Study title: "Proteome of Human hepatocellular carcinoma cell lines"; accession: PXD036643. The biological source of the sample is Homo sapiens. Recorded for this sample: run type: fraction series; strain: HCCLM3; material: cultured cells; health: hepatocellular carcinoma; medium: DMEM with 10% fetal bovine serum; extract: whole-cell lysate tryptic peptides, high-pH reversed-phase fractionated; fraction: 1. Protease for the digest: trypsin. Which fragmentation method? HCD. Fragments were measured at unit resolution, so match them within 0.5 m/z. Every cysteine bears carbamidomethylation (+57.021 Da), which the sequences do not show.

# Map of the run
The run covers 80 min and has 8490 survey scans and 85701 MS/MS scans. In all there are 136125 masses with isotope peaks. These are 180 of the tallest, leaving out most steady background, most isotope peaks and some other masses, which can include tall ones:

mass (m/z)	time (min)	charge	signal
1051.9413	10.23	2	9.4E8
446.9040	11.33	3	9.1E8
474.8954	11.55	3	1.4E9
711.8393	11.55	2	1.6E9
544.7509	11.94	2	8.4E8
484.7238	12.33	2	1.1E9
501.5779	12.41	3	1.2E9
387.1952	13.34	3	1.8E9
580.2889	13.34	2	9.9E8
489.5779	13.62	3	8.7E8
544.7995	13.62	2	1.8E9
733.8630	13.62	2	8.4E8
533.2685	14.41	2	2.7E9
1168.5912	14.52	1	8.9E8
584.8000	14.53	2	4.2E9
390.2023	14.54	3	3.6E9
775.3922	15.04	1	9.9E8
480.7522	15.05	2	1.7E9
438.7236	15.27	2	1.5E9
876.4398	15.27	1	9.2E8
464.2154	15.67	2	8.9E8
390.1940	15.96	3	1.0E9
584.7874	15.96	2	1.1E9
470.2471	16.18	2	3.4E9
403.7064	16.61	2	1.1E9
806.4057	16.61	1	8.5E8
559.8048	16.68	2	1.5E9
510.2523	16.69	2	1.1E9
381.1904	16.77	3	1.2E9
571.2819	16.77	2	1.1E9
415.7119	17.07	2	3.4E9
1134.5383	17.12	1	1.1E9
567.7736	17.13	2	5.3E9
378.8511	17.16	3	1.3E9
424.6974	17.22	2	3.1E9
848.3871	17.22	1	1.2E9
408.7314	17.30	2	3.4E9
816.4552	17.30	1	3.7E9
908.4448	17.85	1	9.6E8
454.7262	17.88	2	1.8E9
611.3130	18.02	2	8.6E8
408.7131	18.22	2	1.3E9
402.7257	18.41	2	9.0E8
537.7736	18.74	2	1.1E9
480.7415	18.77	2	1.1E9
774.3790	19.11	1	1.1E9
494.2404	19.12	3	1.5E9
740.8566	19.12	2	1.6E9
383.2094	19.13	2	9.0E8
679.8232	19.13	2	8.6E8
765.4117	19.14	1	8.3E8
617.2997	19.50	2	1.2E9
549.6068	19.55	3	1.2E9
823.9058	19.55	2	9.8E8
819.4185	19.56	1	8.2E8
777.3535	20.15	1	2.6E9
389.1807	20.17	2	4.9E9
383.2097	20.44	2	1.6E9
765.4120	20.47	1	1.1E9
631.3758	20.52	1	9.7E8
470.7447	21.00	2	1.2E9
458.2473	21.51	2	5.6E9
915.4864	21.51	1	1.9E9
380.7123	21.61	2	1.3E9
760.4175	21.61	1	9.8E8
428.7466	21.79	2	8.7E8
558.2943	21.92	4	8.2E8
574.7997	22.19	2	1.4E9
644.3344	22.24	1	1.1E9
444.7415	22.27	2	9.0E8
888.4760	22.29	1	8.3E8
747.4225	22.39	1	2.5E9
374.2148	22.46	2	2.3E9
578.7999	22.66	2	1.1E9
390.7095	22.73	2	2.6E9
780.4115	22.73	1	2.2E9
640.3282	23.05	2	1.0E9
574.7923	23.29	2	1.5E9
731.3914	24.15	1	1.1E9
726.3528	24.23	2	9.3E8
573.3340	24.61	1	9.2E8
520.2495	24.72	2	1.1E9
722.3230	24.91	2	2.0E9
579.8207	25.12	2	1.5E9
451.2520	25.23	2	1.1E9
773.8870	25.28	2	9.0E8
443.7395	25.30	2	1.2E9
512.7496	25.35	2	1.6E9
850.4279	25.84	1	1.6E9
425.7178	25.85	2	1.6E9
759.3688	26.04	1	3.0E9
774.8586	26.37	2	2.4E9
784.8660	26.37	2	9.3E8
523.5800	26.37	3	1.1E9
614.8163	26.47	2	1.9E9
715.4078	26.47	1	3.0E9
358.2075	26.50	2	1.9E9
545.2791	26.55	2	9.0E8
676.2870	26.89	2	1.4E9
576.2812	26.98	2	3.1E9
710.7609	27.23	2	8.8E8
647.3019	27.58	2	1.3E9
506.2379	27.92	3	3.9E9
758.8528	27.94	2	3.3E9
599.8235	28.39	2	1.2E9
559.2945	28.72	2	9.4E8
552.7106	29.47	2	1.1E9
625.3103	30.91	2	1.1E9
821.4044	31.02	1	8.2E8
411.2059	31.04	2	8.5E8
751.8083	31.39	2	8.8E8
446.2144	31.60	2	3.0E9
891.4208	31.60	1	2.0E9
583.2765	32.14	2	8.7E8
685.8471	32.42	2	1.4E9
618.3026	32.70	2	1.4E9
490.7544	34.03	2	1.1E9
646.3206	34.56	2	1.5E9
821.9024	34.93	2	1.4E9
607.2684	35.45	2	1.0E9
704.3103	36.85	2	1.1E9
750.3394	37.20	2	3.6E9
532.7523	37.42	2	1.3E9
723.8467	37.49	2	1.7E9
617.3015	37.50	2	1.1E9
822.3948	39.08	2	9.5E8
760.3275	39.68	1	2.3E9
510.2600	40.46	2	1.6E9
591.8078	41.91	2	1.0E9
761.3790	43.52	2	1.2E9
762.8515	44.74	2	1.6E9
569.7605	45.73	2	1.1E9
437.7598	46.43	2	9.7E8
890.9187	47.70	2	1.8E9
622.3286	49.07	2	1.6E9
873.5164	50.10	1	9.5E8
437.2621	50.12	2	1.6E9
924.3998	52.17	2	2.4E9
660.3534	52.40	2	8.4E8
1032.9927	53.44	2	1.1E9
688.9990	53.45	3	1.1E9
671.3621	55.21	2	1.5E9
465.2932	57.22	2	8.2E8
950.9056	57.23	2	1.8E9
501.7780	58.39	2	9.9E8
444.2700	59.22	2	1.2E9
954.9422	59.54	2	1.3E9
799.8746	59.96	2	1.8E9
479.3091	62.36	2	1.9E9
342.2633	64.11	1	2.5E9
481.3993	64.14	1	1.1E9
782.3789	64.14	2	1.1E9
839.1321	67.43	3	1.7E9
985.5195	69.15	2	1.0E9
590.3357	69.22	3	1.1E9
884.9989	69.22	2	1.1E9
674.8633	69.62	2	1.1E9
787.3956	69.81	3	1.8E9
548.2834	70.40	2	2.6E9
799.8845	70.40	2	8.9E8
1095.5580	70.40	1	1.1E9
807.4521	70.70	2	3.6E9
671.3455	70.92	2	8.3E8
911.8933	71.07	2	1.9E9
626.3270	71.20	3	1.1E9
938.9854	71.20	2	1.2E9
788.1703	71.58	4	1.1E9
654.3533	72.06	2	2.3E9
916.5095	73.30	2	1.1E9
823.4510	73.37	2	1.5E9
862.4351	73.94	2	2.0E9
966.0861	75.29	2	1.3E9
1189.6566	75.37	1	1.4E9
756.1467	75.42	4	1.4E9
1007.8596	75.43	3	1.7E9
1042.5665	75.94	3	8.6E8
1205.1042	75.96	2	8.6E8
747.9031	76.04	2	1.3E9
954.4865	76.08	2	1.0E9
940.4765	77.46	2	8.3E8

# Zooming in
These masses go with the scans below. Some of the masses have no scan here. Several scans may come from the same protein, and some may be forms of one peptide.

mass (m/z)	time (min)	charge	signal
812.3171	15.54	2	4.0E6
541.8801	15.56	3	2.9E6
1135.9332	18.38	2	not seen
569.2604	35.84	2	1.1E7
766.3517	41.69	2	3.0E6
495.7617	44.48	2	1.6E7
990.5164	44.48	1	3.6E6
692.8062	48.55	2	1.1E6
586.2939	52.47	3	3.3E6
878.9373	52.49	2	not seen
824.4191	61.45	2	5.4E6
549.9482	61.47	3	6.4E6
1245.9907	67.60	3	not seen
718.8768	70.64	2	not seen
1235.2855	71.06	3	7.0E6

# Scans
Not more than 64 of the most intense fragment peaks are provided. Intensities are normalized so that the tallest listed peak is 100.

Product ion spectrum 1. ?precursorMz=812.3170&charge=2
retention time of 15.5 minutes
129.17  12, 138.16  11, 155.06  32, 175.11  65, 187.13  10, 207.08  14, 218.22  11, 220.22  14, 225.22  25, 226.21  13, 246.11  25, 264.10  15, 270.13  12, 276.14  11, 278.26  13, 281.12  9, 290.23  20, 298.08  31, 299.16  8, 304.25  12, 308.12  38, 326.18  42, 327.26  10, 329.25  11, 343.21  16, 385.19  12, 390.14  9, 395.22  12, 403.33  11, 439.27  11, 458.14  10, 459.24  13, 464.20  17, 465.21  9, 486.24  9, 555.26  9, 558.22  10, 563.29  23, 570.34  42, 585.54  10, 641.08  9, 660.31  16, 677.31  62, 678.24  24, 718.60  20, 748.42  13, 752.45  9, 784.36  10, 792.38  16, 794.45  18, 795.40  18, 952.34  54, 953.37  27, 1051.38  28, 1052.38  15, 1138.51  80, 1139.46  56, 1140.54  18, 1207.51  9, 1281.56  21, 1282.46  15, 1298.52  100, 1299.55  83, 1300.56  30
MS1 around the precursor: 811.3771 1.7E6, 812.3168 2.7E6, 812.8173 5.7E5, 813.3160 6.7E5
ID: TSHCSVCDNCVER
Confidence: 0.99
What each peak is: y1+ (175.11), y2+ (304.25), y3+ (403.33), y4+ (563.29), y5+ (677.31), y6+ (792.38), y7+ (952.34), y8+ (1051.38), y9+ (1138.51), y10+ (1298.52), b3+ (326.18), b4+ (486.24), y3-H2O+ (385.19), y5-NH3+ (660.31), b3-H2O+ (308.12), b5-H2O+ (555.26), a3+ (298.08), a4+ (458.14), y5+ isotope (678.24), y7+ isotope (953.37), y8+ isotope (1052.38), y9+ isotope (1139.46), y10+ isotope (1299.55)

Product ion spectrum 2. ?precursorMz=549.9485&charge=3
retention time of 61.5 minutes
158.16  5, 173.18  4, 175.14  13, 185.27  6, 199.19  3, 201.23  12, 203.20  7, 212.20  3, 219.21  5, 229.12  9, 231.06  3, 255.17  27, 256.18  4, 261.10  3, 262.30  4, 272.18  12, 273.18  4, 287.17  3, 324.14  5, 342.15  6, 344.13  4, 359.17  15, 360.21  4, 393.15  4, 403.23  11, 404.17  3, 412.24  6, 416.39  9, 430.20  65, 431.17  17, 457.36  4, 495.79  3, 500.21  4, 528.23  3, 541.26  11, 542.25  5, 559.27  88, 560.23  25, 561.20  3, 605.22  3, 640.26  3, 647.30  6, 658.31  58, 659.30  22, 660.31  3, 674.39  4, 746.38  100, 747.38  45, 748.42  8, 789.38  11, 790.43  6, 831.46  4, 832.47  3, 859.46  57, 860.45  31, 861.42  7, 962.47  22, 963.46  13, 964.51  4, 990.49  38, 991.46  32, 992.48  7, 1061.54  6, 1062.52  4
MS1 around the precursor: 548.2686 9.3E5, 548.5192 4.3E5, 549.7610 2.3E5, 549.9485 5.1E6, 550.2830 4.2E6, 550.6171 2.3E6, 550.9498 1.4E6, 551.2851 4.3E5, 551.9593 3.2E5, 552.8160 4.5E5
ID: VFRPMDLMVEASPR
Confidence: 0.99
What each peak is: y1+ (175.14), y2+ (272.18), y3+ (359.17), y4+ (430.20), y5+ (559.27), y6+ (658.31), y7+ (789.38), b3+ (403.23), b6+ (746.38), b7+ (859.46), b8+ (990.49), b8++ (495.79), y1-NH3+ (158.16), y2-NH3+ (255.17), y3-NH3+ (342.15), y4-H2O+ (412.24), y5-H2O+ (541.26), b2-H2O+ (229.12), a2+ (219.21), a8+ (962.47), y3+ isotope (360.21), b3+ isotope (404.17), y4+ isotope (431.17), y5+ isotope (560.23), y6+ isotope (659.30), b6+ isotope (747.38), y7+ isotope (790.43), b7+ isotope (860.45)

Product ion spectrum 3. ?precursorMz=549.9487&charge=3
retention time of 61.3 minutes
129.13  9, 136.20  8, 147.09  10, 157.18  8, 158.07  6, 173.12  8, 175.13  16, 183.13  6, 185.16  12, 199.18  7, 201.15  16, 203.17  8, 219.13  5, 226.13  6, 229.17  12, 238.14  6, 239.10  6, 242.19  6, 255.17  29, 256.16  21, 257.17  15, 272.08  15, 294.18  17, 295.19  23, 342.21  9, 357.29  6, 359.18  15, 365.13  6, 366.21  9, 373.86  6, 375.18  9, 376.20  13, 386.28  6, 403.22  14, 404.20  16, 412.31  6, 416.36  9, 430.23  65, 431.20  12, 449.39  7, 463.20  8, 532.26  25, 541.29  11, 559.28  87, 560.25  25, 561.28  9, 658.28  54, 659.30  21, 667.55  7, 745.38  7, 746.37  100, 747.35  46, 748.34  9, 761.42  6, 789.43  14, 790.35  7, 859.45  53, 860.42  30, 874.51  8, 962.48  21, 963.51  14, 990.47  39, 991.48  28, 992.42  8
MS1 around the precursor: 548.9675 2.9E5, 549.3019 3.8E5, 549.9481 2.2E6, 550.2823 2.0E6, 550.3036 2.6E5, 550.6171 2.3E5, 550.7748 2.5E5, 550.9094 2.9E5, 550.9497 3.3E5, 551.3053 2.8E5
Same precursor as scan 2 and at about the same time. Shared peaks include scan 2's b8+, y1+, y2+, y3+, y4+, y5+, y6+ and y7+.
ID: VFRPMDLMVEASPR
Confidence: 0.99
What each peak is: y1+ (175.13), y2+ (272.08), y3+ (359.18), y4+ (430.23), y5+ (559.28), y6+ (658.28), y7+ (789.43), b3+ (403.22), b6+ (746.37), b6++ (373.86), b7+ (859.45), b8+ (990.47), y1-H2O+ (157.18), y2-NH3+ (255.17), y3-NH3+ (342.21), y4-H2O+ (412.31), y5-H2O+ (541.29), b2-H2O+ (229.17), a2+ (219.13), a3+ (375.18), y4+ isotope (431.20), y5+ isotope (560.25), y6+ isotope (659.30), b6+ isotope (747.35), y7+ isotope (790.35), b7+ isotope (860.42), b8+ isotope (991.48)

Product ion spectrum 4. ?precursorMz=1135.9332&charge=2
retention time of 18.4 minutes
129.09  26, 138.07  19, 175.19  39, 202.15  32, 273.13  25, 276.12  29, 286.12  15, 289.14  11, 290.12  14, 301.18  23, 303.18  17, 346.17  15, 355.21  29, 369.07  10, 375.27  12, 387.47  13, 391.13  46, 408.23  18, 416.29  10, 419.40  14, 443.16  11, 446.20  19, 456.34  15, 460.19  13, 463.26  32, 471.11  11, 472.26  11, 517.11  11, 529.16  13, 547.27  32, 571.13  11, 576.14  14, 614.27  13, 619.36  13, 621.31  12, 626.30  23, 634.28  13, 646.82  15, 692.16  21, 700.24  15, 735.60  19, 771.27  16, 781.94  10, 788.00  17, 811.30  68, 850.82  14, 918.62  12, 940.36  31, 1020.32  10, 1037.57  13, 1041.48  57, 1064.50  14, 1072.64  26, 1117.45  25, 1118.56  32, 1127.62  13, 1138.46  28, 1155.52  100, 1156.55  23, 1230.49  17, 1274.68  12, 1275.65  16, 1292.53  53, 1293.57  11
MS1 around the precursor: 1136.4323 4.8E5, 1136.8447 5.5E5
ID: SGGVCDDCQHNTEGQYCQR
Confidence: 0.99
What each peak is: y1+ (175.19), y2+ (303.18), y3+ (463.26), y4+ (626.30), y6+ (811.30), y7+ (940.36), y8+ (1041.48), y9+ (1155.52), y10+ (1292.53), y10++ (646.82), b3+ (202.15), b4+ (301.18), b6+ (576.14), b11+ (1230.49), y3-NH3+ (446.20), y9-NH3+ (1138.46), b5-H2O+ (443.16), a4+ (273.13), y9+ isotope (1156.55), y10+ isotope (1293.57)

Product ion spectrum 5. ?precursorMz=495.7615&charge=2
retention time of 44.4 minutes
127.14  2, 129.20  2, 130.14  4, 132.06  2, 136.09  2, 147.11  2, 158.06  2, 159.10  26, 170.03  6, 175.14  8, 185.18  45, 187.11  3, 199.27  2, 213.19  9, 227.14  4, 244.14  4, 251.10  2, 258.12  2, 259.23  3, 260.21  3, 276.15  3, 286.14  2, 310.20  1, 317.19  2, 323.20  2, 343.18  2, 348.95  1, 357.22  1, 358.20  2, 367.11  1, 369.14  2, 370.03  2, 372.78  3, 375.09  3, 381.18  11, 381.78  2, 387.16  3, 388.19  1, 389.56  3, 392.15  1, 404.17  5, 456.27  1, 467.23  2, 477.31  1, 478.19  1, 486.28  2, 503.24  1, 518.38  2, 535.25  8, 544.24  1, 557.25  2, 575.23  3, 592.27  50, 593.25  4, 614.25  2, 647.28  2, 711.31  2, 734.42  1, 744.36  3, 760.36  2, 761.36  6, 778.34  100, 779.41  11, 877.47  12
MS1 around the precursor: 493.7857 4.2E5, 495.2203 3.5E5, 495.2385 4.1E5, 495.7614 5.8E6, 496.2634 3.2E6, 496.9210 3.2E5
ID: IVWGMQTR
Confidence: 0.99
What each peak is: y1+ (175.14), y2+ (276.15), y3+ (404.17), y4+ (535.25), y5+ (592.27), y6+ (778.34), y7+ (877.47), b2+ (213.19), y1-NH3+ (158.06), y2-H2O+ (258.12), y3-NH3+ (387.16), y5-NH3+ (575.23), y6-NH3+ (761.36), b3-H2O+ (381.18), a2+ (185.18), immonium W (159.10), y5+ isotope (593.25), y6+ isotope (779.41)

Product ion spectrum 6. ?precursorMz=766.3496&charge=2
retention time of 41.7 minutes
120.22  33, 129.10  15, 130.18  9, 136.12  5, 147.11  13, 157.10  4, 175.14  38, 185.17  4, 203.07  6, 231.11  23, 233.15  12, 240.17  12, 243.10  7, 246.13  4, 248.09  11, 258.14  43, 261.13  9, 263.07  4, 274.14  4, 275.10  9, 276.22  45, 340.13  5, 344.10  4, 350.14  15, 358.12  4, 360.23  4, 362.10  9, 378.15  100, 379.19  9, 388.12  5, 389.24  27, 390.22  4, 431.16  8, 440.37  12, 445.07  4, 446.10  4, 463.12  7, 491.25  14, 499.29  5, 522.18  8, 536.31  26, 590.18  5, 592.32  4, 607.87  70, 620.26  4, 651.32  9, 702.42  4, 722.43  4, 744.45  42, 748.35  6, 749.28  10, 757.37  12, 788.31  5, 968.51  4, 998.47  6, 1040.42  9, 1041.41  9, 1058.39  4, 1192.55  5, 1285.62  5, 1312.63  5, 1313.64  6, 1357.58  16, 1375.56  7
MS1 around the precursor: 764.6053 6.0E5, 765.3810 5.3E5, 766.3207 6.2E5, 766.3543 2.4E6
ID: RHSM[Oxidation]DRQNSQEK
Confidence: 0.25
Alternatives: TTDGVYEGVAIGGDR, carrying a sodium ion in place of a proton (+21.982 Da) at an undetermined site 0.15
What each peak is, taking the likeliest candidate: y1+ (147.11), y2+ (276.22), y4+ (491.25), y11+ (1375.56), y2-H2O+ (258.14), a1+ or y1-H2O+ (129.10), y11-H2O+ or a11+ (1357.58), precursor-H2O++ (757.37)

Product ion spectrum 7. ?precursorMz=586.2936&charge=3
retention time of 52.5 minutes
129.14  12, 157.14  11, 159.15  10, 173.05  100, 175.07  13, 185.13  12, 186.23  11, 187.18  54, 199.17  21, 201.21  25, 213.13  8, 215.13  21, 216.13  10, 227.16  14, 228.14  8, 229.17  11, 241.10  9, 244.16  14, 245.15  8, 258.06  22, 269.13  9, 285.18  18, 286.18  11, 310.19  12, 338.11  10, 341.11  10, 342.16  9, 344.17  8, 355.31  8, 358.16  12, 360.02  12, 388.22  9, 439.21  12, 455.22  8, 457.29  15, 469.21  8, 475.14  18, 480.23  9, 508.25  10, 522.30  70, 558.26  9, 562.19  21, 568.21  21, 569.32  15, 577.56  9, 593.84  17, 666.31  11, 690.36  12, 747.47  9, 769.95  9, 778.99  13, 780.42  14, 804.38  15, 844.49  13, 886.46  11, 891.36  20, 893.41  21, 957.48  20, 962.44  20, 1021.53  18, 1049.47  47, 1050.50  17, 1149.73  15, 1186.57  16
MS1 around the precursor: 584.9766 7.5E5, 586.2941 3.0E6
ID: SLSGLLHSASGGGASGGWR
Confidence: 0.99
What each peak is: y1+ (175.07), y4+ (475.14), y5+ (562.19), y7+ (690.36), y8+ (747.47), y9+ (804.38), y10+ (891.36), y11+ (962.44), y12+ (1049.47), y13+ (1186.57), y13++ (593.84), y17++ (778.99), b2+ (201.21), y1-H2O+ (157.14), y2-NH3+ (344.17), a2+ (173.05), immonium W (159.15), y12+ isotope (1050.50)

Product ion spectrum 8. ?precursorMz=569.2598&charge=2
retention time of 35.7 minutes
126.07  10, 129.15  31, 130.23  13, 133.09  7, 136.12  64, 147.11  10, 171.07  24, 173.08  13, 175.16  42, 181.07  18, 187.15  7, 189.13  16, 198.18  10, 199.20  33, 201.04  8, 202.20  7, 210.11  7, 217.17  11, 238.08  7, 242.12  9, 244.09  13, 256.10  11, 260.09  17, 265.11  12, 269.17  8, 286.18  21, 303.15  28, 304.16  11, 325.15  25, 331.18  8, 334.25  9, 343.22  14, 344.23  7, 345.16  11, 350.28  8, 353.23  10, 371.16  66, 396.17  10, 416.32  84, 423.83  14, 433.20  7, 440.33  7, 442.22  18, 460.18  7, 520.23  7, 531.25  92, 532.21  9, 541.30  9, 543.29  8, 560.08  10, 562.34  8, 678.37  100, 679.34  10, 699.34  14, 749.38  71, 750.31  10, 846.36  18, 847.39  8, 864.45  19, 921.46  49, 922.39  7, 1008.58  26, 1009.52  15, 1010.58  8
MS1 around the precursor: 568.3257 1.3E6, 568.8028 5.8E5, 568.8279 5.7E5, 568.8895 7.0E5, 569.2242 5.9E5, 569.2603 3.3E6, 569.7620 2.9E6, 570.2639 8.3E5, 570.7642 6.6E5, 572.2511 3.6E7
ID: ESGDAFDIQR
Confidence: 0.99
What each peak is: y1+ (175.16), y2+ (303.15), y3+ (416.32), y4+ (531.25), y5+ (678.37), y6+ (749.38), y7+ (864.45), y7++ (433.20), y8+ (921.46), y9+ (1008.58), b2+ (217.17), b5+ (460.18), y2-NH3+ (286.18), b3-H2O+ (256.10), b4-H2O+ (371.16), b5-H2O+ (442.22), a2+ (189.13), y4+ isotope (532.21), y5+ isotope (679.34), y6+ isotope (750.31), y8+ isotope (922.39), y9+ isotope (1009.52)

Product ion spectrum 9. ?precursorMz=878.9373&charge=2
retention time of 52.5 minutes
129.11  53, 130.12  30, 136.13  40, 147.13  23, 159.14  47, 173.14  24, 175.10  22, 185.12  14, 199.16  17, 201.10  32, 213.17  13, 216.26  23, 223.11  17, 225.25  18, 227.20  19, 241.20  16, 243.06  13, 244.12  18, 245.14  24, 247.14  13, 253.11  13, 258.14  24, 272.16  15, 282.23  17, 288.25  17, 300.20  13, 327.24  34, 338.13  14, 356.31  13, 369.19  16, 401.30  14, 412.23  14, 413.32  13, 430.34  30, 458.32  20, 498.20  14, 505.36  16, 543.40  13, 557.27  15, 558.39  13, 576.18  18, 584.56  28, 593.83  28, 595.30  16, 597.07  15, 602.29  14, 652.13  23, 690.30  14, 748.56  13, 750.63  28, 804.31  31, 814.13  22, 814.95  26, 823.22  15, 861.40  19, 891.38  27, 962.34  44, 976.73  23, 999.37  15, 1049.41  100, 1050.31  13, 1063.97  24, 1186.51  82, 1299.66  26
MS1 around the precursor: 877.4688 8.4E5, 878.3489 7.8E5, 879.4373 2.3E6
The same neutral mass as scan 7, at another charge and at about the same time. The peaks in common include scan 7's y1+, y7+, y9+, y10+, y11+, y12+, y13+ and y13++.
ID: SLSGLLHSASGGGASGGWR
Confidence: 0.99
What each peak is: y1+ (175.10), y7+ (690.30), y9+ (804.31), y10+ (891.38), y11+ (962.34), y12+ (1049.41), y13+ (1186.51), y13++ (593.83), y14+ (1299.66), b2+ (201.10), b3+ (288.25), b5+ (458.32), b4-H2O+ (327.24), a2+ (173.14), a5+ (430.34), a6+ (543.40), immonium W (159.14), y12+ isotope (1050.31)

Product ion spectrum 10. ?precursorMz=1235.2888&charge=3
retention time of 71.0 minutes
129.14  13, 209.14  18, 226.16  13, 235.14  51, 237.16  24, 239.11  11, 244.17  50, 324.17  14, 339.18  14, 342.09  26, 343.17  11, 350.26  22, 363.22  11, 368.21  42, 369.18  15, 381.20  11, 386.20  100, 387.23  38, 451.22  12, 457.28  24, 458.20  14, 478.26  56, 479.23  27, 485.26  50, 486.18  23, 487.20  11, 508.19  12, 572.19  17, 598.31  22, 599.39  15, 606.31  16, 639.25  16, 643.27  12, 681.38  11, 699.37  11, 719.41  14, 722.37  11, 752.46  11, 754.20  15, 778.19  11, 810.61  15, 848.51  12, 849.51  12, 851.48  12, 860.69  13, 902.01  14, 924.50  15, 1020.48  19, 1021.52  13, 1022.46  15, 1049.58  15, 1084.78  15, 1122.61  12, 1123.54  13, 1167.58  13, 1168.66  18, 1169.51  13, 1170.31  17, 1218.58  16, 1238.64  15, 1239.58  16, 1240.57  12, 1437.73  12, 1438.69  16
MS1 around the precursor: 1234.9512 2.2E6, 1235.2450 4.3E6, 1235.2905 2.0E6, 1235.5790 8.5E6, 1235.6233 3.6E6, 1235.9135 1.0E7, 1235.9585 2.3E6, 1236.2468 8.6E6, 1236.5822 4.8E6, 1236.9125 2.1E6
ID: FTHVLTAGGIGPTHDDVTFEAVAQAFGDELKPHPK at M+1
Confidence: 0.99
What each peak is: y2+ (244.17), y3+ (381.20), y4+ (478.26), y5+ (606.31), y6+ (719.41), y7+ (848.51), y9+ (1020.48), y10+ (1167.58), y11+ (1238.64), y13+ (1437.73), y27++ (1438.69), b3+ (386.20), b4+ (485.26), b5+ (598.31), b6+ (699.37), b6++ (350.26), b16++ (810.61), y1-H2O+ (129.14), y2-H2O+ (226.16), y3-H2O+ (363.22), b3-H2O+ (368.21), b6-H2O+ (681.38), b7-H2O+ (752.46), a4+ (457.28), b3-H2O+ isotope (369.18), b3+ isotope (387.23), y9+ isotope (1021.52)

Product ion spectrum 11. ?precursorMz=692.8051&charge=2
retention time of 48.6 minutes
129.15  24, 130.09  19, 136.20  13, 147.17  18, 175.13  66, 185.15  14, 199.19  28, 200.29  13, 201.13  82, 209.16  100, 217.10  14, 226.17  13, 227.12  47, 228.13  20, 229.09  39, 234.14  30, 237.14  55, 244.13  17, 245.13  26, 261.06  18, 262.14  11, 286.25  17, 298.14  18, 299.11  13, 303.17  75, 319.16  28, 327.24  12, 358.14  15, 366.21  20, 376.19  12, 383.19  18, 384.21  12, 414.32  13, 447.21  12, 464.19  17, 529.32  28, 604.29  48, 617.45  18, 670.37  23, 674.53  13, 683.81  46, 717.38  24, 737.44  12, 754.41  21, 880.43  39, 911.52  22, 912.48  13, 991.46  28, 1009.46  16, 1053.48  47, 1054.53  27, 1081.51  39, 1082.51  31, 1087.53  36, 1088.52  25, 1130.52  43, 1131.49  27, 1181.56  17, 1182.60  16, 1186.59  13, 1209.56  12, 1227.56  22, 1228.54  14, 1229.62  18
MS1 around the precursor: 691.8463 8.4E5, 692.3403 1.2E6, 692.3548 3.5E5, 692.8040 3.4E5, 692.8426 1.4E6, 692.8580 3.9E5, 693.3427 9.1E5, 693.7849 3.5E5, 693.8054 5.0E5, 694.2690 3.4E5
ID: EDMEYIGLDSGR
Confidence: 0.99
What each peak is: y1+ (175.13), y3+ (319.16), y6+ (604.29), y7+ (717.38), y8+ (880.43), y9+ (1009.46), b2+ (245.13), b3+ (376.19), y9-H2O+ (991.46), b2-H2O+ (227.12), b3-H2O+ (358.14), a2+ (217.10), precursor-H2O++ (683.81), immonium Y (136.20)

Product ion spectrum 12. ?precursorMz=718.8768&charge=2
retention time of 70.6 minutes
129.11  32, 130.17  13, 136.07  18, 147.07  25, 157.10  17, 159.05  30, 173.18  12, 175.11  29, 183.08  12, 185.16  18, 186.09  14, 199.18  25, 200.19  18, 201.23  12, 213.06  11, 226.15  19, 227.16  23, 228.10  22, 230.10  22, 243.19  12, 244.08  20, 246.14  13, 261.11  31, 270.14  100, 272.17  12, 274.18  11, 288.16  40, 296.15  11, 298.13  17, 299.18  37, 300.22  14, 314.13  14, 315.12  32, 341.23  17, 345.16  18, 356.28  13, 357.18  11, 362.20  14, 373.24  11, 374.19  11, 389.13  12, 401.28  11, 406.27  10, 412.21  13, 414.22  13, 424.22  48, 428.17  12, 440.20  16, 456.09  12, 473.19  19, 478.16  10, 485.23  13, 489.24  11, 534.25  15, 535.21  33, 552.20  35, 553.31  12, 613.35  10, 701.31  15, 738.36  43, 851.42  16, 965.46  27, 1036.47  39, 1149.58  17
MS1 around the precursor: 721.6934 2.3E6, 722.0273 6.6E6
ID: SSLLANLWQYNK
Confidence: 0.99
What each peak is: y2+ (261.11), y3+ (424.22), y4+ (552.20), y5+ (738.36), y6+ (851.42), y7+ (965.46), y8+ (1036.47), y9+ (1149.58), b2+ (175.11), b3+ (288.16), b4+ (401.28), y1-H2O+ (129.11), y2-H2O+ (243.19), y2-NH3+ (244.08), y3-H2O+ (406.27), y4-H2O+ (534.25), y4-NH3+ (535.21), b2-H2O+ (157.10), b3-H2O+ (270.14), a4+ (373.24), y1+ or a2+ (147.07), immonium Y (136.07), immonium W (159.05), y4+ isotope (553.31)

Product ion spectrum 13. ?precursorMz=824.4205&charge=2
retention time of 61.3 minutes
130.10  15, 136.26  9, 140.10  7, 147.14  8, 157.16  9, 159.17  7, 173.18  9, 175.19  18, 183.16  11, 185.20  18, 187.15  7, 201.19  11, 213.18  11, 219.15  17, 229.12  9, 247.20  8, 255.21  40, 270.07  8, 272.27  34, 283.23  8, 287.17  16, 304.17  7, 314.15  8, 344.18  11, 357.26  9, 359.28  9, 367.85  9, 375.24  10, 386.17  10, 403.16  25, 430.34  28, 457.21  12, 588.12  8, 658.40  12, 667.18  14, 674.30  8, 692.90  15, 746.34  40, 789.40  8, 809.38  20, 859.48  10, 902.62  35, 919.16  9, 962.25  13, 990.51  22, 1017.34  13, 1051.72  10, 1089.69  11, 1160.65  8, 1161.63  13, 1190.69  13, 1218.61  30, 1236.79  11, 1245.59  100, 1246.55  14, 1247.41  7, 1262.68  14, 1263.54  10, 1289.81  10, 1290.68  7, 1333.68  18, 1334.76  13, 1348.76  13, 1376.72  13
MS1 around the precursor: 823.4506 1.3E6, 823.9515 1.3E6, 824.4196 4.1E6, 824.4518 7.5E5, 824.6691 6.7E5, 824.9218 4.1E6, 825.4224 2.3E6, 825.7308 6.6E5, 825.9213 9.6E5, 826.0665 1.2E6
The same neutral mass as scan 3, in a different charge state and at about the same time. Shared peaks include that scan's b7+, b8+, y1+, y2+, y3+, y4+, y6+ and y7+.
ID: VFRPMDLMVEASPR
Confidence: 0.99
What each peak is: y1+ (175.19), y2+ (272.27), y3+ (359.28), y4+ (430.34), y6+ (658.40), y7+ (789.40), y8+ (902.62), y9+ (1017.34), y11+ (1245.59), b2+ (247.20), b3+ (403.16), b6+ (746.34), b7+ (859.48), b8+ (990.51), b9+ (1089.69), b10+ (1218.61), b11+ (1289.81), b12+ (1376.72), y1-H2O+ (157.16), y2-NH3+ (255.21), b2-H2O+ (229.12), b3-NH3+ (386.17), a2+ (219.15), a3+ (375.24), y11+ isotope (1246.55), b11+ isotope (1290.68)

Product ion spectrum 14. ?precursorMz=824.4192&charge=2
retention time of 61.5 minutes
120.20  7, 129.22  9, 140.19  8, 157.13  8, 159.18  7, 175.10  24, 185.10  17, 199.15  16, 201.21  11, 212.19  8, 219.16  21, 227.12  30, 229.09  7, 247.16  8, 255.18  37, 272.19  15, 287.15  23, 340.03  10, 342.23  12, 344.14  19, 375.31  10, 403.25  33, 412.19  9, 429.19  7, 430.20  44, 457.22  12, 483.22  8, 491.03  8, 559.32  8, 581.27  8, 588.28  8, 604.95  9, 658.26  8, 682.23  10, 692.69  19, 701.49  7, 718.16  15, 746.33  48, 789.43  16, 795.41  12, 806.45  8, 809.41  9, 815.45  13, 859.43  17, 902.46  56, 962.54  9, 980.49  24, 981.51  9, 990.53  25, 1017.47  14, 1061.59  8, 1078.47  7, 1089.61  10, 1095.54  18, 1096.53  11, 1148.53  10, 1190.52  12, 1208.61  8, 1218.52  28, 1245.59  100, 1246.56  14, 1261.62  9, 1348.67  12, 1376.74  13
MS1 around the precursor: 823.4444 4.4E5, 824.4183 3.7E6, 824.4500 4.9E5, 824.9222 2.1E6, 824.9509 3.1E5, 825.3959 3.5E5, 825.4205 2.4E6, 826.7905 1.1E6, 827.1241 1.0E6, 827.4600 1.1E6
The same neutral mass as scan 2, in a different charge state and at about the same time. Recurring here: scan 2's b7+, b8+, y1+, y2+, y4+, y5+, y6+ and y7+.
ID: VFRPMDLMVEASPR
Confidence: 0.99
What each peak is: y1+ (175.10), y2+ (272.19), y4+ (430.20), y5+ (559.32), y6+ (658.26), y7+ (789.43), y8+ (902.46), y9+ (1017.47), y10+ (1148.53), y11+ (1245.59), y12++ (701.49), b2+ (247.16), b3+ (403.25), b6+ (746.33), b7+ (859.43), b8+ (990.53), b9+ (1089.61), b10+ (1218.52), b12+ (1376.74), y1-H2O+ (157.13), y2-NH3+ (255.18), y3-NH3+ (342.23), y4-H2O+ (412.19), b2-H2O+ (229.09), b4-NH3+ (483.22), a2+ (219.16), a3+ (375.31), a9+ (1061.59), a11+ (1261.62), a12+ (1348.67), precursor-H2O++ (815.45), immonium F (120.20), y11+ isotope (1246.56)

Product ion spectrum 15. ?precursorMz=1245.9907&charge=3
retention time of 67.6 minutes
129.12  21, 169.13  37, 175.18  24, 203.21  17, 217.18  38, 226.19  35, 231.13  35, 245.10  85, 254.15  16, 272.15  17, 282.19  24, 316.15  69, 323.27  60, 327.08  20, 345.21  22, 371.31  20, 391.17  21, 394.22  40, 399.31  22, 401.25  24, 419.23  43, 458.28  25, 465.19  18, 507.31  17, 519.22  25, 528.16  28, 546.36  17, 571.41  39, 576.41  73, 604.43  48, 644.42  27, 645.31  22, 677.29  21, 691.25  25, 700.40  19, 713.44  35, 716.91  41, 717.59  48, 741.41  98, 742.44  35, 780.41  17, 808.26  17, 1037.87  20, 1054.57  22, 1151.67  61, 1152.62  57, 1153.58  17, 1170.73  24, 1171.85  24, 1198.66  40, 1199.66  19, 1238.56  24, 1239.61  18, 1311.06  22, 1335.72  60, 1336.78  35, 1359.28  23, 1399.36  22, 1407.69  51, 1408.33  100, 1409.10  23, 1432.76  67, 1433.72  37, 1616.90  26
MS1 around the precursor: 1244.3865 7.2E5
ID: LMAVTEYIPPKPAIHPSCLPSPPSPPQEEIGLIR at M+1
Confidence: 0.99
What each peak is: y1+ (175.18), y3+ (401.25), y4+ (458.28), y5+ (571.41), y6+ (700.40), y9+ (1054.57), y10+ (1151.67), y10++ (576.41), y11+ (1238.56), y12+ (1335.72), y13+ (1432.76), y13++ (716.91), y15+ (1616.90), y19++ (1037.87), y24++ (1311.06), y25++ (1359.28), y26++ (1407.69), b2+ (245.10), b3+ (316.15), b6++ (323.27), b7+ (808.26), a2+ (217.18), a7+ (780.41), y11+ isotope (1239.61), y12+ isotope (1336.78), y13+ isotope (1433.72)

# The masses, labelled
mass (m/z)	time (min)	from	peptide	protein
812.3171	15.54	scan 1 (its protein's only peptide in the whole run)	TSHCSVCDNCVER	ZDHHC18 (rests on one peptide)
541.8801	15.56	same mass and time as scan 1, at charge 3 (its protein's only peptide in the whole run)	TSHCSVCDNCVER	ZDHHC18 (rests on one peptide)
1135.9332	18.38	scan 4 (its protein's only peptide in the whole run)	SGGVCDDCQHNTEGQYCQR	NTN4 (rests on one peptide)
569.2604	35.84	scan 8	ESGDAFDIQR	TBXAS1
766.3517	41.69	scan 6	RHSM[Oxidation]DRQNSQEK (only a guess)	-
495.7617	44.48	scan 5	IVWGMQTR	ACLY
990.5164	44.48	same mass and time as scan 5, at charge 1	IVWGMQTR	ACLY
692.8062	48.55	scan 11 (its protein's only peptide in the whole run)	EDMEYIGLDSGR	CLASP1 (rests on one peptide)
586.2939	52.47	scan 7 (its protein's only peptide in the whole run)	SLSGLLHSASGGGASGGWR	FAM89A (rests on one peptide)
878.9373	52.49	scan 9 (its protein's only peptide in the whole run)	SLSGLLHSASGGGASGGWR	FAM89A (rests on one peptide)
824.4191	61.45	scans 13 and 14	VFRPMDLMVEASPR	PPP2R2A
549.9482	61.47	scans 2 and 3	VFRPMDLMVEASPR	PPP2R2A
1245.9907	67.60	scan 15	LMAVTEYIPPKPAIHPSCLPSPPSPPQEEIGLIR at M+1	MRPL10
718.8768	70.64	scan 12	SSLLANLWQYNK	PKP3
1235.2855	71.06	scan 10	FTHVLTAGGIGPTHDDVTFEAVAQAFGDELKPHPK at M+1	FLAD1